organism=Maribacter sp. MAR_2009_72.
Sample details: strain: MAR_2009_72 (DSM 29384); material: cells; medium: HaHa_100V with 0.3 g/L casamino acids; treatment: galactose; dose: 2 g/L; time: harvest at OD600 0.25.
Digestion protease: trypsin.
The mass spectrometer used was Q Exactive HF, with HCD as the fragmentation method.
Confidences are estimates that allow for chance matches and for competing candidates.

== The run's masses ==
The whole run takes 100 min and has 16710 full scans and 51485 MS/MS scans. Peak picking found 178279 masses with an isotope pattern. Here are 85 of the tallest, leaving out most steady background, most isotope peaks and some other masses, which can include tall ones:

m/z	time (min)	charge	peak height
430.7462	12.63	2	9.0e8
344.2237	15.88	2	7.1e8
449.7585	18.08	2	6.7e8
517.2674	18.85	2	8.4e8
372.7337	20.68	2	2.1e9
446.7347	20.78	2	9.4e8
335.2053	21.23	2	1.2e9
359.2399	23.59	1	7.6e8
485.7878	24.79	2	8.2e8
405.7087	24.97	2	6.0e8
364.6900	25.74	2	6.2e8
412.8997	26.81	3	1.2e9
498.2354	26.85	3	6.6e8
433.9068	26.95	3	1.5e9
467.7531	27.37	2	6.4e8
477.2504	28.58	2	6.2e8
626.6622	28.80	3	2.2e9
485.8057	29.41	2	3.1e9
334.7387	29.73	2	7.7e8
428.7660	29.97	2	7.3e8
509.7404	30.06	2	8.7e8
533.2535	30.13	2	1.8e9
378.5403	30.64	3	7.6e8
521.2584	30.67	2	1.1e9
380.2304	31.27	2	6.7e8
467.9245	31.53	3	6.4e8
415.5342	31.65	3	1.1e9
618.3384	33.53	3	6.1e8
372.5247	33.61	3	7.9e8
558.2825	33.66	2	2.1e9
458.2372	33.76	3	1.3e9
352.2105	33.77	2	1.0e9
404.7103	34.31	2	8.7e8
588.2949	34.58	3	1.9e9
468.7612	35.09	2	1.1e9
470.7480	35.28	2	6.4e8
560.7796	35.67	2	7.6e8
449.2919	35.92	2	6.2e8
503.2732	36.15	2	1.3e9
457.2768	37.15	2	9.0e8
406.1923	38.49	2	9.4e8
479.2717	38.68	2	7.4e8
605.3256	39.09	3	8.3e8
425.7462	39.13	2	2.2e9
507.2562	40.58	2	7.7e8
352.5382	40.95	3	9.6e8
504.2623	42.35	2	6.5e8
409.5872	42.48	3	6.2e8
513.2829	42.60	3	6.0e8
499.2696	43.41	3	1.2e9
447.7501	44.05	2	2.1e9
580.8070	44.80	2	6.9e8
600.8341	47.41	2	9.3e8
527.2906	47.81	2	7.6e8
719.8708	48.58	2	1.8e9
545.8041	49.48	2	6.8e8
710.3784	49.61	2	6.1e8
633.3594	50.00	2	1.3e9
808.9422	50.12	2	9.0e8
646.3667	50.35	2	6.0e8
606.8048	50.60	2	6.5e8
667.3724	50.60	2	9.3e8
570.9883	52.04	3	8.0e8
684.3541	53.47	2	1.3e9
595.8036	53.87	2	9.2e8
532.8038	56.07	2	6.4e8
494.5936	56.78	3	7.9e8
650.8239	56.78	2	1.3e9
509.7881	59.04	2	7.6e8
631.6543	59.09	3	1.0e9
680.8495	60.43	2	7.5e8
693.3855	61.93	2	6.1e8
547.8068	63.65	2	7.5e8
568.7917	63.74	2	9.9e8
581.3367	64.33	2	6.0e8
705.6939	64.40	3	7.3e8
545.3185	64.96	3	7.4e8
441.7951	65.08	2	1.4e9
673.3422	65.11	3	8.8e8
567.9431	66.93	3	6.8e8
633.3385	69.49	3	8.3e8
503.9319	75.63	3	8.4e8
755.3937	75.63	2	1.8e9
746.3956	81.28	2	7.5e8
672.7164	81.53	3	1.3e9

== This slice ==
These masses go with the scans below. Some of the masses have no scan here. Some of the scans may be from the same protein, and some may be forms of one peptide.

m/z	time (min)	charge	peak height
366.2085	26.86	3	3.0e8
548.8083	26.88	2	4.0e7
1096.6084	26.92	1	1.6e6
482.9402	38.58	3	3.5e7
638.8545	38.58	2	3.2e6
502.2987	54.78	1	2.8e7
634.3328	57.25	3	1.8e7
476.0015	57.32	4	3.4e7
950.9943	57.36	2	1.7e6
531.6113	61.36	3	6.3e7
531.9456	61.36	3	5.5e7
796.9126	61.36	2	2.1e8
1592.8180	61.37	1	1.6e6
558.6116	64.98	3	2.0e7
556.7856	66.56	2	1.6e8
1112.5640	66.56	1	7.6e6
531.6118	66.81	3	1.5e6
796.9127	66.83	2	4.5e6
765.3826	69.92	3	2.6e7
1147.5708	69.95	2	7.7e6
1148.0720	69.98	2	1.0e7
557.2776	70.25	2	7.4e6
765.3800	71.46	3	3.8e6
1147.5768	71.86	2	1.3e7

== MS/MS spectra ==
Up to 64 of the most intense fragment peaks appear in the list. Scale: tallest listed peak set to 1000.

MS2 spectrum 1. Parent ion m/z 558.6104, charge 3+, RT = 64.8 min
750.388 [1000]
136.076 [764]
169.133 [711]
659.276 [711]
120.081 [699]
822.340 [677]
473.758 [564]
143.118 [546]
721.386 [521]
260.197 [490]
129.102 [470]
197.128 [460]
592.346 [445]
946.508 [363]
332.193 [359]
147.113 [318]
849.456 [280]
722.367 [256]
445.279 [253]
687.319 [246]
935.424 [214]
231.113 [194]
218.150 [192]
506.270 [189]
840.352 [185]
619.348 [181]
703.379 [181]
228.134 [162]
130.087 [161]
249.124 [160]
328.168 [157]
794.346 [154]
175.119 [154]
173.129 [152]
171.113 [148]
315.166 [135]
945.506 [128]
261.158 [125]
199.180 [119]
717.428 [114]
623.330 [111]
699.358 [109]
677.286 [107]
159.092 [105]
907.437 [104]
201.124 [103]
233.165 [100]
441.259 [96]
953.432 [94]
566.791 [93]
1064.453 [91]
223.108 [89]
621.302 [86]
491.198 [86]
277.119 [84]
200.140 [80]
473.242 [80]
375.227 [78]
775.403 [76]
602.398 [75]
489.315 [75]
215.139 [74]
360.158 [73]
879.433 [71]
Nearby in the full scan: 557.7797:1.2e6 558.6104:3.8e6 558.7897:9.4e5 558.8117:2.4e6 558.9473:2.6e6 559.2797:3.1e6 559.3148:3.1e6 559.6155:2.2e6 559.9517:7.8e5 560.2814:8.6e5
Peak identities: 147.11 is y1, 218.15 is y2, 332.19 is y3, 445.28 is y4, 592.35 is y5, 721.39 is y6, 699.36 is y11^2+, 277.12 is b2, 677.29 is b5, 840.35 is b6, 953.43 is b7, 129.10 is y1-H2O, 130.09 is y1-NH3, 200.14 is y2-H2O, 201.12 is y2-NH3, 315.17 is y3-NH3, 703.38 is y6-H2O, 659.28 is b5-H2O, 822.34 is b6-H2O, 935.42 is b7-H2O, 249.12 is a2, 228.13 is internal LN, 233.17 is internal FL-CO, 261.16 is internal FL, 120.08 is imm F, 136.08 is imm Y
Top candidate: EFERDYLEFLNAK [firm, 99%]

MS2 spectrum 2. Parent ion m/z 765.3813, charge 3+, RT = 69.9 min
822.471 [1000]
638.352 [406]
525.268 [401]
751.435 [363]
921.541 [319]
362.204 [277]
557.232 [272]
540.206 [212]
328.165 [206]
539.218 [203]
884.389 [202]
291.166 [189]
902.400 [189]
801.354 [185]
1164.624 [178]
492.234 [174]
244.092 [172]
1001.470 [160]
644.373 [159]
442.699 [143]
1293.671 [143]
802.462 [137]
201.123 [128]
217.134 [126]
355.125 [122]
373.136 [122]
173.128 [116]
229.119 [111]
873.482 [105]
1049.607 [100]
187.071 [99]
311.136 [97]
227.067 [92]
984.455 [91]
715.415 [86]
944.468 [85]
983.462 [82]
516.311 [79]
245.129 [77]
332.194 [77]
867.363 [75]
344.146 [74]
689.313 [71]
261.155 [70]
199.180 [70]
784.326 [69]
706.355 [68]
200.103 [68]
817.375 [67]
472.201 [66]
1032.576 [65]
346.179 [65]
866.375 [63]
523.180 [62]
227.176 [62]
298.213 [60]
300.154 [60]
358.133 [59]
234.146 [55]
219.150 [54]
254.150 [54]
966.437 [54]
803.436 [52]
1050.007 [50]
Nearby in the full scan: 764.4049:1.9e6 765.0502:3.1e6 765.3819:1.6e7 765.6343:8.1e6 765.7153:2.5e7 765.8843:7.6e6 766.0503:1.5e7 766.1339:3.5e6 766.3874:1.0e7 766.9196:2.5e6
Peak identities: 234.15 is y2, 291.17 is y3, 362.20 is y4, 525.27 is y5, 638.35 is y6, 751.44 is y7, 822.47 is y8, 921.54 is y9, 1049.61 is y10, 1164.62 is y11, 1293.67 is y12, 200.10 is b2, 328.17 is b3, 557.23 is b5, 801.35 is b7, 902.40 is b8, 1001.47 is b9, 1032.58 is y10-NH3, 311.14 is b3-NH3, 539.22 is b5-H2O, 540.21 is b5-NH3, 784.33 is b7-NH3, 884.39 is b8-H2O, 983.46 is b9-H2O, 173.13 is internal TV-CO, 199.18 is internal II-CO, 201.12 is internal TV, 217.13 is internal PF-CO, 227.18 is internal II, 229.12 is internal VE, 244.09 is internal DQ, 245.13 is internal PF, 298.21 is internal AII, 344.15 is internal VED, 346.18 is internal PFT, 355.13 is internal EDQ-H2O, 358.13 is internal QND, 373.14 is internal EDQ, 472.20 is internal VEDQ, 689.31 is internal PFTVED
Top candidate: QAQNDPFTVEDQVAIIYAGSK [firm, 99%]

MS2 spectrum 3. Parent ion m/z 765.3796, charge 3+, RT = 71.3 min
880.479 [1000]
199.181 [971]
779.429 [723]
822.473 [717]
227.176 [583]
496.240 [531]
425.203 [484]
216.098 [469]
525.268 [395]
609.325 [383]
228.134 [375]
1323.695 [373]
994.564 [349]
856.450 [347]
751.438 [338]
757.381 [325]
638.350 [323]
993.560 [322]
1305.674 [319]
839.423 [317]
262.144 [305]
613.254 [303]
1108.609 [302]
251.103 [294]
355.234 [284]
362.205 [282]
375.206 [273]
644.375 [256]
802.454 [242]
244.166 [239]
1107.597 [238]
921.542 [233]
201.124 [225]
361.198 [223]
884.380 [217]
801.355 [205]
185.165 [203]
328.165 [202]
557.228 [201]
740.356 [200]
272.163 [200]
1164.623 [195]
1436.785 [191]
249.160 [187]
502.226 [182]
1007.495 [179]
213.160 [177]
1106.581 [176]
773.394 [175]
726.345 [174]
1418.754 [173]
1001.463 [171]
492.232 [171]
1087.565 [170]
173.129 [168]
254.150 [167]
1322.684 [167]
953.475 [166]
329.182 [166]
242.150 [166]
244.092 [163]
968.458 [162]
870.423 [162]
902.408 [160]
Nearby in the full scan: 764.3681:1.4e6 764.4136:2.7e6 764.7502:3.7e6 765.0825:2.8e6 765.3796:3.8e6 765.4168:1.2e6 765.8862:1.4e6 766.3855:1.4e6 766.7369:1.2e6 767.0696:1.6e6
Same precursor as scan 2. The peaks in common include scan 2's b9, y4, y5, y6, y7, y8, y9 and y11.
Peak identities: 362.21 is y4, 525.27 is y5, 638.35 is y6, 751.44 is y7, 822.47 is y8, 921.54 is y9, 1164.62 is y11, 328.17 is b3, 557.23 is b5, 801.36 is b7, 902.41 is b8, 1001.46 is b9, 884.38 is b8-H2O
Top candidate: QAQNDPFTVEDQVAIIYAGSK [firm, 99%]
Another precursor seems to contribute: LLQSSNNVLNTNLTGLLAYDK, charge 3, m/z 764.41; its peaks: 227.18 is b2, 355.23 is b3, 425.20 is y3, 496.24 is y4, 609.33 is y5, 757.38 is b7, 779.43 is y7, 856.45 is b8, 880.48 is y8, 993.56 is y9

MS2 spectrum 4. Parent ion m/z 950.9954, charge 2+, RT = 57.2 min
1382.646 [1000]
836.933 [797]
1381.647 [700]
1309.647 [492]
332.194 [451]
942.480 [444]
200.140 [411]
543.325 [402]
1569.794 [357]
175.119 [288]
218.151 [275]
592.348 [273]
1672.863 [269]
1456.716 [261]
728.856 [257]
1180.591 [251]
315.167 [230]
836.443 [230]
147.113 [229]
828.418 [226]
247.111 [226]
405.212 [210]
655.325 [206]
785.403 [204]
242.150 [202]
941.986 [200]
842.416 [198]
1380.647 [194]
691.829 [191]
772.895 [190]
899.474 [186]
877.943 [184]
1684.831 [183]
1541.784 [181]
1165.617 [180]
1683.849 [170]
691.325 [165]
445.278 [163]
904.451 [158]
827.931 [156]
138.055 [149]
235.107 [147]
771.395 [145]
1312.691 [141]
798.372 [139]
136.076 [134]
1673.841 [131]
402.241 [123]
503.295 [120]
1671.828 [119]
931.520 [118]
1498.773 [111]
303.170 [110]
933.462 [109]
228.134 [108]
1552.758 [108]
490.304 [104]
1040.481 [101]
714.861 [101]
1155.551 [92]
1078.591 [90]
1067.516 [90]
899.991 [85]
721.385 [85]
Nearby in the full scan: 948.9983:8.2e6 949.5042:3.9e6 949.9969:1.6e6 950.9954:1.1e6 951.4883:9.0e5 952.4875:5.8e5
Against scan 1, this peptide measures about 227.17 Da heavier. Shared peaks include scan 1's y1, y2, y3, y4, y5 and y6. Shifted by that mass: scan 1's b5 to 904.45 (b7 here), b6 to 1067.52 (b8 here), b7 to 1180.59 (b9 here).
Peak identities: 147.11 is y1, 218.15 is y2, 332.19 is y3, 445.28 is y4, 592.35 is y5, 721.39 is y6, 772.90 is y12^2+, 1673.84 is y13, 904.45 is b7, 1067.52 is b8, 1180.59 is b9, 1309.65 is b10, 655.33 is b10^2+, 1456.72 is b11, 728.86 is b11^2+, 1569.79 is b12, 785.40 is b12^2+, 1683.85 is b13, 842.42 is b13^2+, 877.94 is b14^2+, 200.14 is y2-H2O, 315.17 is y3-NH3, 828.42 is y13-H2O^2+, 1552.76 is b12-NH3, 941.99 is parent-H2O^2+, 942.48 is parent-NH3^2+, 228.13 is internal LN, 405.21 is internal KEF, 136.08 is imm Y
Top candidate: VKEFERDYLEFLNAK [firm, 98%]

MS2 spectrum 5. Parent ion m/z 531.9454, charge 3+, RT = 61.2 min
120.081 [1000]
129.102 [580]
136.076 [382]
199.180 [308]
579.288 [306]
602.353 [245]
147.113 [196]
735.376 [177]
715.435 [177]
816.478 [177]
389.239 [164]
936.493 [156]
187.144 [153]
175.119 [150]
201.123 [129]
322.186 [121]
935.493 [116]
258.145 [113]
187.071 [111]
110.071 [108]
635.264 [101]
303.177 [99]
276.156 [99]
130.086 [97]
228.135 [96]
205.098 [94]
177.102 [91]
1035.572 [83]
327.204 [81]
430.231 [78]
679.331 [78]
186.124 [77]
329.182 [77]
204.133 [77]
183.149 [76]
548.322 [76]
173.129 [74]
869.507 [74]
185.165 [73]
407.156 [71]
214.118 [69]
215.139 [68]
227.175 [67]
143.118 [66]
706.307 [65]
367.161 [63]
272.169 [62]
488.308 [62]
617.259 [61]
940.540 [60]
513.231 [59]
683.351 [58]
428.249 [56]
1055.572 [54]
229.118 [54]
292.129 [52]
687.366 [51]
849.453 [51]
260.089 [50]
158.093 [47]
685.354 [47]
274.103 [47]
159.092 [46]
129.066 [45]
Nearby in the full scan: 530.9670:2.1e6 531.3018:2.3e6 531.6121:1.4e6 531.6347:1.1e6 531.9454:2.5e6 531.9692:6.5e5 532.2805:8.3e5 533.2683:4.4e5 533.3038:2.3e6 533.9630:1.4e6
Peak identities: 147.11 is y1, 276.16 is y2, 389.24 is y3, 488.31 is y4, 602.35 is y5, 715.44 is y6, 816.48 is y7, 205.10 is b2, 292.13 is b3, 407.16 is b4, 635.26 is b6, 706.31 is b7, 129.10 is y1-H2O, 130.09 is y1-NH3, 258.15 is y2-H2O, 869.51 is y8-H2O, 940.54 is y9-H2O, 1055.57 is y10-H2O, 617.26 is b6-H2O, 177.10 is a2, 260.09 is internal GSD, 327.20 is internal LNV, 329.18 is internal TLN, 428.25 is internal TLNV, 120.08 is imm F
Top candidate: FGSDLDAATLNVIEK with an M+1 precursor [firm, 99%]

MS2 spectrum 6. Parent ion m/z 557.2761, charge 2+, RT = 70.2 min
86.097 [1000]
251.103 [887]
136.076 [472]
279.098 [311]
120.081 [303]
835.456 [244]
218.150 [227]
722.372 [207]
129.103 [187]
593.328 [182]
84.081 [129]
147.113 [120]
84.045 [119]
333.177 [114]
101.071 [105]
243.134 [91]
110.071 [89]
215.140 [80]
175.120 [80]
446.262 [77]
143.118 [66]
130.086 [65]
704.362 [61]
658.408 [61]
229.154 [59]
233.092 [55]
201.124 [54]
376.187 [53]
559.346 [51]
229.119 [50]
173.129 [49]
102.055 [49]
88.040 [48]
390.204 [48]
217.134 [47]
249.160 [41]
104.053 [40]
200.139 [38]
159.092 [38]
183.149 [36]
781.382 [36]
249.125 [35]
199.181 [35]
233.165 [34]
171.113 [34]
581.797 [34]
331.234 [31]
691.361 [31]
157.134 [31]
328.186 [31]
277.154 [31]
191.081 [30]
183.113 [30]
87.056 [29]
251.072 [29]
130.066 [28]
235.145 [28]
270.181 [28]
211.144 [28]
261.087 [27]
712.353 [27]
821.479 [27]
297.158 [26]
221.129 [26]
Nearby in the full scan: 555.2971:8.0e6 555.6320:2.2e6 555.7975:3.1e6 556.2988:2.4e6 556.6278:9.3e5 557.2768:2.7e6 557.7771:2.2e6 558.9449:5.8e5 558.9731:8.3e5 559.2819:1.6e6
Peak identities: 147.11 is y1, 218.15 is y2, 333.18 is y3, 446.26 is y4, 593.33 is y5, 722.37 is y6, 835.46 is y7, 279.10 is b2, 781.38 is b6, 129.10 is y1-H2O, 130.09 is y1-NH3, 200.14 is y2-H2O, 201.12 is y2-NH3, 704.36 is y6-H2O, 261.09 is b2-H2O, 88.04 is a1, 251.10 is a2, 215.14 is internal LE-CO, 229.12 is internal LN(+0.98), 243.13 is internal LE, 249.16 is internal YL-CO, 277.15 is internal YL, 376.19 is internal FLN(+0.98), 390.20 is internal LEF, 84.05 is imm E-H2O, 84.08 is imm K-NH3, 86.10 is imm L/I, 102.06 is imm E, 120.08 is imm F, 136.08 is imm Y
Top candidate: DYLEFLN(+0.98)AK [firm, 99%]

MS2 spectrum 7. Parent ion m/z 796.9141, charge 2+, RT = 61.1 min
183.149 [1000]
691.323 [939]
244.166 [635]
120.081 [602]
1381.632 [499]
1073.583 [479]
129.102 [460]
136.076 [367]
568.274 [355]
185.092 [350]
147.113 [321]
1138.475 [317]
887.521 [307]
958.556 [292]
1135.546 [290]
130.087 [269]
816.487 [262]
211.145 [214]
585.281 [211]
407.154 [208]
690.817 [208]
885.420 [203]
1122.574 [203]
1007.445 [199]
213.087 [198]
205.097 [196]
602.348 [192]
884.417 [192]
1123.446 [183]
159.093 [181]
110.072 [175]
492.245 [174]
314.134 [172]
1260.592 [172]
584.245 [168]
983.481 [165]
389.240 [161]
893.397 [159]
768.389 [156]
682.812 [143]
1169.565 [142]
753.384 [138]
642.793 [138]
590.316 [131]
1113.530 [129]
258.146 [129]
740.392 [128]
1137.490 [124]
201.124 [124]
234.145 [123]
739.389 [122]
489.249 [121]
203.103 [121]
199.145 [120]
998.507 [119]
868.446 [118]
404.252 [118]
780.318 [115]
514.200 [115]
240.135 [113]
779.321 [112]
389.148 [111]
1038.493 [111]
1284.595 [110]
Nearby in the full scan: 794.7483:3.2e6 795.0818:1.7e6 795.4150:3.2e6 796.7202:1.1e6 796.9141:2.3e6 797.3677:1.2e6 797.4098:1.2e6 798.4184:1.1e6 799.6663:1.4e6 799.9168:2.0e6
Peak identities: 147.11 is y1, 389.24 is y3, 602.35 is y5, 816.49 is y7, 887.52 is y8, 958.56 is y9, 1073.58 is y10, 205.10 is b2, 407.15 is b4, 129.10 is y1-H2O, 130.09 is y1-NH3, 258.15 is y2-H2O, 389.15 is b4-H2O, 120.08 is imm F
Top candidate: FGSDLDAATLNVIEK [firm, 99%]

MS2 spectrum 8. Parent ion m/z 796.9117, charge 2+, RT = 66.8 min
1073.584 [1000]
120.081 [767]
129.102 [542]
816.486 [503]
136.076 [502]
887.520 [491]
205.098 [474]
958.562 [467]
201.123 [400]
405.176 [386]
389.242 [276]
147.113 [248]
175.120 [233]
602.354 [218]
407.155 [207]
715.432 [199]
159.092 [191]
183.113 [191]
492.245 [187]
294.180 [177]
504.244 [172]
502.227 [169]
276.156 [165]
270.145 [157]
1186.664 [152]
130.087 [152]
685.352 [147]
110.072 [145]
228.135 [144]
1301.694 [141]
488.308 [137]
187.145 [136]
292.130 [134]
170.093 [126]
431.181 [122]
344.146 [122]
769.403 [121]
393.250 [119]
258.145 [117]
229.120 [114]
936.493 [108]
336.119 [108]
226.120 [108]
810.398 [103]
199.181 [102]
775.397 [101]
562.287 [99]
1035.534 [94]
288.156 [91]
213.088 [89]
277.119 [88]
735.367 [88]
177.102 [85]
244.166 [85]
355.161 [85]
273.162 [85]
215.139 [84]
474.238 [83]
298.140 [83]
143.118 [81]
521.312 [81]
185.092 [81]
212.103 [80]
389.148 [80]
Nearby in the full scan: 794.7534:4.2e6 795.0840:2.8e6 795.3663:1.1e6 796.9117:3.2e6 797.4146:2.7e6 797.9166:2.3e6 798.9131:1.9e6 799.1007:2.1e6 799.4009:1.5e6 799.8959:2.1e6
The same precursor as scan 7, but 6 min later. Shared peaks include that scan's b4, y1, y3, y5, y7, y8, y9 and y10.
Peak identities: 147.11 is y1, 276.16 is y2, 389.24 is y3, 488.31 is y4, 602.35 is y5, 715.43 is y6, 816.49 is y7, 887.52 is y8, 958.56 is y9, 1073.58 is y10, 1186.66 is y11, 1301.69 is y12, 205.10 is b2, 292.13 is b3, 407.16 is b4, 129.10 is y1-H2O, 130.09 is y1-NH3, 258.15 is y2-H2O, 389.15 is b4-H2O, 502.23 is b5-H2O, 177.10 is a2, 187.15 is internal TL-CO, 201.12 is internal DL-CO, 215.14 is internal TL, 228.14 is internal LN, 229.12 is internal DL, 344.15 is internal DLD, 431.18 is internal SDLD, 120.08 is imm F
Top candidate: FGSDLDAATLNVIEK [firm, 99%]

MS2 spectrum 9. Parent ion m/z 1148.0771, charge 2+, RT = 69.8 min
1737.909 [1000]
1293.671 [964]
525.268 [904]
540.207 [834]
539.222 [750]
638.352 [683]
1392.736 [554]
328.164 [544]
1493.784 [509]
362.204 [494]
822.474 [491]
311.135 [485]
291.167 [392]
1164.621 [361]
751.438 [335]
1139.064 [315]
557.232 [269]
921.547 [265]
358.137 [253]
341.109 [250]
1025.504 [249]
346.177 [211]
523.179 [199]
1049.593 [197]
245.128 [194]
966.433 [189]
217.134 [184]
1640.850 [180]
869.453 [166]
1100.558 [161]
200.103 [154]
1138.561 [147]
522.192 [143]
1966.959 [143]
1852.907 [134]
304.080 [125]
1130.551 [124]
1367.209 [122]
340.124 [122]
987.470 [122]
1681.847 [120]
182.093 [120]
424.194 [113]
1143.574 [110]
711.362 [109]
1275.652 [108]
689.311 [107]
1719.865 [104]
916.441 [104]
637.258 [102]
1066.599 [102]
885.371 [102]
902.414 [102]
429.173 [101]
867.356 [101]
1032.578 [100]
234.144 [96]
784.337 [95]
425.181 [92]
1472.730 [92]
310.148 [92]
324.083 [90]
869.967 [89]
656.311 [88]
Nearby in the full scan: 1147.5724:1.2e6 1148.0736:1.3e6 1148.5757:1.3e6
Peak identities: 234.14 is y2, 291.17 is y3, 362.20 is y4, 525.27 is y5, 638.35 is y6, 751.44 is y7, 822.47 is y8, 921.55 is y9, 1049.59 is y10, 1164.62 is y11, 1293.67 is y12, 1392.74 is y13, 1493.78 is y14, 1640.85 is y15, 1737.91 is y16, 869.45 is y16^2+, 1966.96 is y18, 200.10 is b2, 328.16 is b3, 557.23 is b5, 1032.58 is y10-NH3, 1275.65 is y12-H2O, 182.09 is b2-H2O, 310.15 is b3-H2O, 311.14 is b3-NH3, 424.19 is b4-H2O, 425.18 is b4-NH3, 539.22 is b5-H2O, 540.21 is b5-NH3, 637.26 is b6-NH3, 784.34 is b7-NH3, 885.37 is b8-NH3, 1138.56 is parent-H2O^2+, 1139.06 is parent-NH3^2+, 217.13 is internal PF-CO, 245.13 is internal PF, 346.18 is internal PFT, 358.14 is internal QND, 429.17 is internal AQND, 689.31 is internal PFTVED
Top candidate: QAQNDPFTVEDQVAIIYAGSK with an M+1 precursor [firm, 99%]

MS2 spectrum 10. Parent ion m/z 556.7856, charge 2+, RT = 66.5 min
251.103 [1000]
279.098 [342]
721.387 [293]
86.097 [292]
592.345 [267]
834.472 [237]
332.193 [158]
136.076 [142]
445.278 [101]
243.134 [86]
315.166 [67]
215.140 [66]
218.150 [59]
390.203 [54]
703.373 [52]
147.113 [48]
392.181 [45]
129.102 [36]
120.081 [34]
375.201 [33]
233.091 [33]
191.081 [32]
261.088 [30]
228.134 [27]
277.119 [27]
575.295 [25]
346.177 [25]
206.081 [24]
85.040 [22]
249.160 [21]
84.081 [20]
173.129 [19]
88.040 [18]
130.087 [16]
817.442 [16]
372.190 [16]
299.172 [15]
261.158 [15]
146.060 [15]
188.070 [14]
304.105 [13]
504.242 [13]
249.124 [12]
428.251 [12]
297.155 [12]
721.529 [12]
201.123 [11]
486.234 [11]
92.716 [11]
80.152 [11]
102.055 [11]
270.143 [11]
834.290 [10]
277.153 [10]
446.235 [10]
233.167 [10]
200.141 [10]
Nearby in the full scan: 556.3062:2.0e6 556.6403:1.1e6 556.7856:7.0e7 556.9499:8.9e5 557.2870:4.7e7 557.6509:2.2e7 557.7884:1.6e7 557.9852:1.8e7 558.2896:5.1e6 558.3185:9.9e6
Compared with scan 6, this peptide measures about 0.98 Da lighter. The peaks in common include scan 6's b2, y1 and y2. Shifted by that mass: scan 6's y3 to 332.19, y4 to 445.28, y5 to 592.35, y6 to 721.39, y7 to 834.47.
Peak identities: 147.11 is y1, 218.15 is y2, 332.19 is y3, 445.28 is y4, 592.35 is y5, 721.39 is y6, 834.47 is y7, 279.10 is b2, 392.18 is b3, 129.10 is y1-H2O, 130.09 is y1-NH3, 200.14 is y2-H2O, 201.12 is y2-NH3, 315.17 is y3-NH3, 428.25 is y4-NH3, 703.37 is y6-H2O, 817.44 is y7-NH3, 261.09 is b2-H2O, 88.04 is a1, 251.10 is a2, 215.14 is internal LE-CO, 228.13 is internal LN, 233.17 is internal FL-CO, 243.13 is internal LE, 249.12 is internal EF-CO, 249.16 is internal YL-CO, 261.16 is internal FL, 277.12 is internal EF, 277.15 is internal YL, 299.17 is internal LNA, 372.19 is internal LEF-H2O, 375.20 is internal FLN, 390.20 is internal LEF, 504.24 is internal EFLN, 84.08 is imm K-NH3, 86.10 is imm L/I, 102.06 is imm E, 120.08 is imm F, 136.08 is imm Y
Top candidate: DYLEFLNAK [firm, 99%]

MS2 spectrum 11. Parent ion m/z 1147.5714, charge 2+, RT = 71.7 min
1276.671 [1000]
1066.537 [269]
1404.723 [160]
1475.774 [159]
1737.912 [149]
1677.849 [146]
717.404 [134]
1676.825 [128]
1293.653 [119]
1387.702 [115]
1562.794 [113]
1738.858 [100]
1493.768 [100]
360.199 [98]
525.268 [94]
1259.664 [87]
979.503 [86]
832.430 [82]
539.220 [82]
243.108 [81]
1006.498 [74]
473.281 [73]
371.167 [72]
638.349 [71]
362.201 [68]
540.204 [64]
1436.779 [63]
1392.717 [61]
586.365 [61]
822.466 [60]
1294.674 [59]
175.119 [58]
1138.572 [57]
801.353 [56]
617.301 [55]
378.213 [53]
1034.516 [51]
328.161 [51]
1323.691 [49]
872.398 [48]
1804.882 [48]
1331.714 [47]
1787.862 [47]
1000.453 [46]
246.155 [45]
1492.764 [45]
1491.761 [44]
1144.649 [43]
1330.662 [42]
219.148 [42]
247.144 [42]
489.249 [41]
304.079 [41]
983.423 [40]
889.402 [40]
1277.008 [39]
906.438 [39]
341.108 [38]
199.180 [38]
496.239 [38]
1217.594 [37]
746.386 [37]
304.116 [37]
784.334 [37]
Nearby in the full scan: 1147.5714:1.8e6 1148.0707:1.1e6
The same neutral mass as scan 2, at another charge, but 2 min later. Shared peaks include scan 2's b3, b7, y4, y5, y6, y8 and y12.
Peak identities: 362.20 is y4, 525.27 is y5, 638.35 is y6, 822.47 is y8, 1293.65 is y12, 1392.72 is y13, 1493.77 is y14, 1737.91 is y16, 328.16 is b3, 801.35 is b7, 1475.77 is y14-H2O, 539.22 is b5-H2O, 540.20 is b5-NH3, 784.33 is b7-NH3, 1138.57 is parent-H2O^2+
Top candidate: QAQNDPFTVEDQVAIIYAGSK [good, 90%]
Another precursor seems to contribute: VFNQQNSAQPISFDMLLNAR, charge 2, m/z 1147.07; its peaks: 175.12 is y1, 246.16 is y2, 247.14 is b2, 360.20 is y3, 473.28 is y4, 586.37 is y5, 617.30 is b5, 717.40 is y6, 832.43 is y7, 979.50 is y8, 1066.54 is y9, 1276.67 is y11, 1404.72 is y12, 1562.79 is y14, 1676.83 is y15, 1804.88 is y16

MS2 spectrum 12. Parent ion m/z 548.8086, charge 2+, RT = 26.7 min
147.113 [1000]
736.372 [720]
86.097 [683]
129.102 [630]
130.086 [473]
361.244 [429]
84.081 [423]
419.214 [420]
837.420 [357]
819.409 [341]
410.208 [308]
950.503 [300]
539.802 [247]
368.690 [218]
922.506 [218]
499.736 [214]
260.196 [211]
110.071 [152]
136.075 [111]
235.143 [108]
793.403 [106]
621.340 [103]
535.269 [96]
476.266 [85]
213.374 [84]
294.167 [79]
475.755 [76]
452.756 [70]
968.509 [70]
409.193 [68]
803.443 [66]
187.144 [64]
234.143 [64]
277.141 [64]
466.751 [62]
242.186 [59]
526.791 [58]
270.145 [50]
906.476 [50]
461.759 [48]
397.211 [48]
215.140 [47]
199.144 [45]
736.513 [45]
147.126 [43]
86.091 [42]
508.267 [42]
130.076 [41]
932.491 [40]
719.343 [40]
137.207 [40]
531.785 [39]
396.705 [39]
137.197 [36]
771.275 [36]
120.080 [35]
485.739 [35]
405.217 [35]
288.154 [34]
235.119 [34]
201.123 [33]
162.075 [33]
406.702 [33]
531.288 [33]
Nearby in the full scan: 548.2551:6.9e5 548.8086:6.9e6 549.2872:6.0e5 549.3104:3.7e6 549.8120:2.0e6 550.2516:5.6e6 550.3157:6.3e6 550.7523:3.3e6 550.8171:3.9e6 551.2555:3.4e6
Peak identities: 147.11 is y1, 260.20 is y2, 361.24 is y3, 476.27 is y4, 803.44 is y7, 294.17 is b2, 409.19 is b3, 621.34 is b5, 736.37 is b6, 368.69 is b6^2+, 837.42 is b7, 419.21 is b7^2+, 950.50 is b8, 475.76 is b8^2+, 129.10 is y1-H2O, 130.09 is y1-NH3, 242.19 is y2-H2O, 277.14 is b2-NH3, 719.34 is b6-NH3, 819.41 is b7-H2O, 410.21 is b7-H2O^2+, 932.49 is b8-H2O, 466.75 is b8-H2O^2+, 922.51 is a8, 539.80 is parent-H2O^2+, 187.14 is internal TL-CO, 215.14 is internal TL, 84.08 is imm K-NH3, 86.10 is imm L/I, 110.07 is imm H
Top candidate: HRDVLDTLK [firm, 99%]

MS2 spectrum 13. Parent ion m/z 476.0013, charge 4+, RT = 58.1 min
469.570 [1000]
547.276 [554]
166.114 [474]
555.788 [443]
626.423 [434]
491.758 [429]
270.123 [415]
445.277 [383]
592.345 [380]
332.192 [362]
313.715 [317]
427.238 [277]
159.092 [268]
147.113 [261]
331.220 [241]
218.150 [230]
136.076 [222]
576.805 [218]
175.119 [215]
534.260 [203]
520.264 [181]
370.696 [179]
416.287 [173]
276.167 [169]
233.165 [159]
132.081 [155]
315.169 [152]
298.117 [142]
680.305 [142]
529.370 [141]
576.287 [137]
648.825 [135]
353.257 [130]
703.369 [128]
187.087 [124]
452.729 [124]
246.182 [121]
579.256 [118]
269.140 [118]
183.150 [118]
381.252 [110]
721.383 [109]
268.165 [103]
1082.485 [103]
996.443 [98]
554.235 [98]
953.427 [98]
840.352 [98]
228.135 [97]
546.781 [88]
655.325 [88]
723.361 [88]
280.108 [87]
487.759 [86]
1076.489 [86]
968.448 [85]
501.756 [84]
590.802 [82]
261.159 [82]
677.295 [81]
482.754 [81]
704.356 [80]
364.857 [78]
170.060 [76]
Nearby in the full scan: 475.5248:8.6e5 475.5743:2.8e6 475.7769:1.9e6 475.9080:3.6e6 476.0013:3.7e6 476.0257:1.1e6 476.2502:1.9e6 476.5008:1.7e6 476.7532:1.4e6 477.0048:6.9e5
Same neutral mass as scan 4, in a different charge state. The peaks in common include scan 4's b10^2+, y1, y2, y3, y4, y5 and y6.
Peak identities: 147.11 is y1, 218.15 is y2, 332.19 is y3, 445.28 is y4, 592.35 is y5, 721.38 is y6, 452.73 is b7^2+, 534.26 is b8^2+, 590.80 is b9^2+, 655.33 is b10^2+, 315.17 is y3-NH3, 704.36 is y6-NH3, 136.08 is imm Y
Top candidate: VKEFERDYLEFLNAK [firm, 99%]

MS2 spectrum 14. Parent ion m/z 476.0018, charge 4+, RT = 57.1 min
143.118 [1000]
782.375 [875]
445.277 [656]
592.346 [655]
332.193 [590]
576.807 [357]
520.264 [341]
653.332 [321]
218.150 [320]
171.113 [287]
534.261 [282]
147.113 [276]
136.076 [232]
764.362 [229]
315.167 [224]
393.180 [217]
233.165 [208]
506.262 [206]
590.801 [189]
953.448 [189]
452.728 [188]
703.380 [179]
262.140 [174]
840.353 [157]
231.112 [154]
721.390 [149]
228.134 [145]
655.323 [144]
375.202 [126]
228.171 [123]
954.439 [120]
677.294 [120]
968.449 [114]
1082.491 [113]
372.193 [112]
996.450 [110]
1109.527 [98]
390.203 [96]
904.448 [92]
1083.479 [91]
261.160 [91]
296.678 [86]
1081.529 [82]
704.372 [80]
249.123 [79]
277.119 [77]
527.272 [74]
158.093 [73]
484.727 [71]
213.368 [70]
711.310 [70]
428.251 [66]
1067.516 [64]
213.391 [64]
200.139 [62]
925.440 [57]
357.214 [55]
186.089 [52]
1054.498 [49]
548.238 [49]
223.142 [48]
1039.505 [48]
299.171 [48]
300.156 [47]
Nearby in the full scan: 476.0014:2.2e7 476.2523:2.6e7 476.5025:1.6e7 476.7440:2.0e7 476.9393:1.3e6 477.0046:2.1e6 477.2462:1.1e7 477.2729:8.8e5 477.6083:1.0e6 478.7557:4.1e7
The same neutral mass as scan 4, at another charge and at about the same time. The peaks in common include that scan's b8, b10^2+, y1, y2, y3, y4, y5 and y6.
Peak identities: 147.11 is y1, 218.15 is y2, 332.19 is y3, 445.28 is y4, 223.14 is y4^2+, 592.35 is y5, 296.68 is y5^2+, 721.39 is y6, 228.17 is b2, 357.21 is b3, 904.45 is b7, 452.73 is b7^2+, 1067.52 is b8, 534.26 is b8^2+, 590.80 is b9^2+, 655.32 is b10^2+, 200.14 is y2-H2O, 315.17 is y3-NH3, 428.25 is y4-NH3, 703.38 is y6-H2O, 299.17 is internal LNA, 372.19 is internal LEF-H2O, 375.20 is internal FLN, 390.20 is internal LEF, 136.08 is imm Y
Top candidate: VKEFERDYLEFLNAK [firm, 99%]

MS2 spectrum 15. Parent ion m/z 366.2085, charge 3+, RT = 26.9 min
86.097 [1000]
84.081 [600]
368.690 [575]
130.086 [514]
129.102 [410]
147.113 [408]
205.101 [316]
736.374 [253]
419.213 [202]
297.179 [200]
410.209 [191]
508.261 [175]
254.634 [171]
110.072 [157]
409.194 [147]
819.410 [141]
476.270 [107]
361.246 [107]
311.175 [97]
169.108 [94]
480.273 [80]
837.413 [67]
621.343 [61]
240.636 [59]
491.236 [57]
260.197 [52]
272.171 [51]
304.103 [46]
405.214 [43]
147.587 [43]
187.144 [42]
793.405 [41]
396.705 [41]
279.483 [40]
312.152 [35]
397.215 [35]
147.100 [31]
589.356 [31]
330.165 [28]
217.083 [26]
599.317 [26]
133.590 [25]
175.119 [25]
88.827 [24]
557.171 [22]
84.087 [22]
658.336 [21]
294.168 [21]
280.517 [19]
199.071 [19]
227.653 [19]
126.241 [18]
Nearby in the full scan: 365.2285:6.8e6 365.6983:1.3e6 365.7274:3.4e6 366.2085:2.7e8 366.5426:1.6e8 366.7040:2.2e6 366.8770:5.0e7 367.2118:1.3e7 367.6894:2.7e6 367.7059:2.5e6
The same neutral mass as scan 12, in a different charge state and at about the same time. The peaks in common include that scan's b6, b6^2+, b7, b7^2+, y1, y2, y3 and y4.
Peak identities: 147.11 is y1, 260.20 is y2, 361.25 is y3, 476.27 is y4, 589.36 is y5, 480.27 is y8^2+, 294.17 is b2, 147.59 is b2^2+, 409.19 is b3, 205.10 is b3^2+, 508.26 is b4, 254.63 is b4^2+, 621.34 is b5, 311.18 is b5^2+, 736.37 is b6, 368.69 is b6^2+, 837.41 is b7, 419.21 is b7^2+, 129.10 is y1-H2O, 130.09 is y1-NH3, 491.24 is b4-NH3, 819.41 is b7-H2O, 410.21 is b7-H2O^2+, 199.07 is internal DT-H2O, 217.08 is internal DT, 330.17 is internal LDT, 84.08 is imm K-NH3, 86.10 is imm L/I, 110.07 is imm H
Top candidate: HRDVLDTLK [firm, 99%]

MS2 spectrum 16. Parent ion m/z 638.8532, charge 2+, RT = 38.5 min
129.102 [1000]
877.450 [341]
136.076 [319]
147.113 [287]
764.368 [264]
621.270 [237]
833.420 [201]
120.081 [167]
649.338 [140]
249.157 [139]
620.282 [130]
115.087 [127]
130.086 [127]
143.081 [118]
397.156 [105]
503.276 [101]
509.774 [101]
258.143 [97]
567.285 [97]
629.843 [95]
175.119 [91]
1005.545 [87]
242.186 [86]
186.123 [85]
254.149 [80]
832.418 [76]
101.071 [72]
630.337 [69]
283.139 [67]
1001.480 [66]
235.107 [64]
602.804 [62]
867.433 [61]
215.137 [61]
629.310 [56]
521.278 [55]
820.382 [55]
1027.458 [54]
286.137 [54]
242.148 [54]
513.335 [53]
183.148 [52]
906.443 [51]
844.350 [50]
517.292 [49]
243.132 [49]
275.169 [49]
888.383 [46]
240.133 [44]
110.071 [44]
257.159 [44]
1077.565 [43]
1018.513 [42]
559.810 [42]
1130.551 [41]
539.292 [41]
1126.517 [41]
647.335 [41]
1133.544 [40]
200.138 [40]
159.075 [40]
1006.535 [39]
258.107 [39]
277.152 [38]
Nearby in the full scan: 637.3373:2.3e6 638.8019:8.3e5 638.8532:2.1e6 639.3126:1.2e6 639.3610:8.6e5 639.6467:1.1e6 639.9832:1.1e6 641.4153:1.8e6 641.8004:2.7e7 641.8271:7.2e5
Peak identities: 175.12 is y1, 521.28 is y4, 649.34 is y5, 764.37 is y6, 877.45 is y7, 1005.55 is y8, 503.28 is y8^2+, 559.81 is y9^2+, 159.08 is b2, 513.34 is b5, 254.15 is b3-H2O, 629.84 is parent-H2O^2+, 630.34 is parent-NH3^2+, 101.07 is imm Q, 120.08 is imm F
Top candidate: GTLKLDQAQFR [firm, 99%]

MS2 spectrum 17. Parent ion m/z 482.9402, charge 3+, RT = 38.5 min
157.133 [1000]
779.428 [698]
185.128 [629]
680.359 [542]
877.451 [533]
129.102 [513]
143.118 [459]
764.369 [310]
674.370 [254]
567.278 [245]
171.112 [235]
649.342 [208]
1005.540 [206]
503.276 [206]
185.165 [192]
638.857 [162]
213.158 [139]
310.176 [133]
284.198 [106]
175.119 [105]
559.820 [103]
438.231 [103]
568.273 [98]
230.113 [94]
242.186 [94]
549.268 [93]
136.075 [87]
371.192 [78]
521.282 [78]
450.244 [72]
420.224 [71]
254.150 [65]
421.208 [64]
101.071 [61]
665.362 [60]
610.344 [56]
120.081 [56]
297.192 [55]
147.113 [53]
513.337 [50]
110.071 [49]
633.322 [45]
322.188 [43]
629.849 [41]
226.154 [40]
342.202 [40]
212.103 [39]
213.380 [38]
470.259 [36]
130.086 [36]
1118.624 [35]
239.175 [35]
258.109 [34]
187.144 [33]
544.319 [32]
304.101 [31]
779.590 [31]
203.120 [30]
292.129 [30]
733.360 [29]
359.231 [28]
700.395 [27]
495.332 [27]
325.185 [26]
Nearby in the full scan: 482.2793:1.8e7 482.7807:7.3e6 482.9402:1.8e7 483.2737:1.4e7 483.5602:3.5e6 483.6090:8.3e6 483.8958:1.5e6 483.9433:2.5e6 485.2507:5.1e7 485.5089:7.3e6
Compared with scan 16, this peptide measures about 170.11 Da heavier. The two peak together, so the shorter may have broken off the longer in the ion source. The peaks in common include scan 16's y1, y4, y5, y6, y7, y8, y8^2+ and y9^2+.
Peak identities: 175.12 is y1, 322.19 is y2, 450.24 is y3, 521.28 is y4, 649.34 is y5, 764.37 is y6, 877.45 is y7, 1005.54 is y8, 503.28 is y8^2+, 1118.62 is y9, 559.82 is y9^2+, 610.34 is y10^2+, 638.86 is y11^2+, 674.37 is y12^2+, 171.11 is b2, 629.85 is y11-H2O^2+, 665.36 is y12-H2O^2+, 143.12 is a2, 212.10 is internal AGT-H2O, 230.11 is internal AGT, 101.07 is imm Q, 120.08 is imm F
Top candidate: VAGTLKLDQAQFR [firm, 99%]
Another precursor seems to contribute: ALVLEQYK, charge 2, m/z 482.28; its peaks: 147.11 is y1, 185.13 is b2, 284.20 is b3, 310.18 is y2, 438.23 is y3, 567.28 is y4, 680.36 is y5, 779.43 is y6

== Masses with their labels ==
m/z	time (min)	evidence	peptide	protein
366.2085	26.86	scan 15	HRDVLDTLK	atpA
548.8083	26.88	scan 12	HRDVLDTLK	atpA
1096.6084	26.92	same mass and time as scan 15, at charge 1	HRDVLDTLK	atpA
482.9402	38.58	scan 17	VAGTLKLDQAQFR	atpA
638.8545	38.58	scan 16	GTLKLDQAQFR	atpA
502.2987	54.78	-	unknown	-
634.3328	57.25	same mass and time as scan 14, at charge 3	VKEFERDYLEFLNAK	atpA
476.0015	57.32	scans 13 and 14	VKEFERDYLEFLNAK	atpA
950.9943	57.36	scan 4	VKEFERDYLEFLNAK	atpA
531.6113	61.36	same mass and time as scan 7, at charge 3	FGSDLDAATLNVIEK	atpA
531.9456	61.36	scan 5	FGSDLDAATLNVIEK with an M+1 precursor	atpA
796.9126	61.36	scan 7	FGSDLDAATLNVIEK	atpA
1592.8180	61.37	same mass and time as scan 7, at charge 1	FGSDLDAATLNVIEK	atpA
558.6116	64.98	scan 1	EFERDYLEFLNAK	atpA
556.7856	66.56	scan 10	DYLEFLNAK	atpA
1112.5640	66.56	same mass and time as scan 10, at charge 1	DYLEFLNAK	atpA
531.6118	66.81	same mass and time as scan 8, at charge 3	FGSDLDAATLNVIEK	atpA
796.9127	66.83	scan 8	FGSDLDAATLNVIEK	atpA
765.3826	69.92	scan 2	QAQNDPFTVEDQVAIIYAGSK	atpA
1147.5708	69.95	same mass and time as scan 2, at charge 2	QAQNDPFTVEDQVAIIYAGSK	atpA
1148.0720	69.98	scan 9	QAQNDPFTVEDQVAIIYAGSK with an M+1 precursor	atpA
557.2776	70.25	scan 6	DYLEFLN(+0.98)AK	atpA
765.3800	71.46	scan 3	QAQNDPFTVEDQVAIIYAGSK	atpA
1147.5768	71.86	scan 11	QAQNDPFTVEDQVAIIYAGSK	atpA

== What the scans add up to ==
- Scans 1, 2, 3, 4, 5, 6, 7, 8, 9, 10, 11, 12, 13, 14, 15, 16 and 17: 8 peptides of ATP synthase subunit alpha (atpA, A0A1H4L8D9, Maribacter dokdonensis). These scans cover residues 403-415, 423-437, 447-467 and 478-501 of its 526 residues.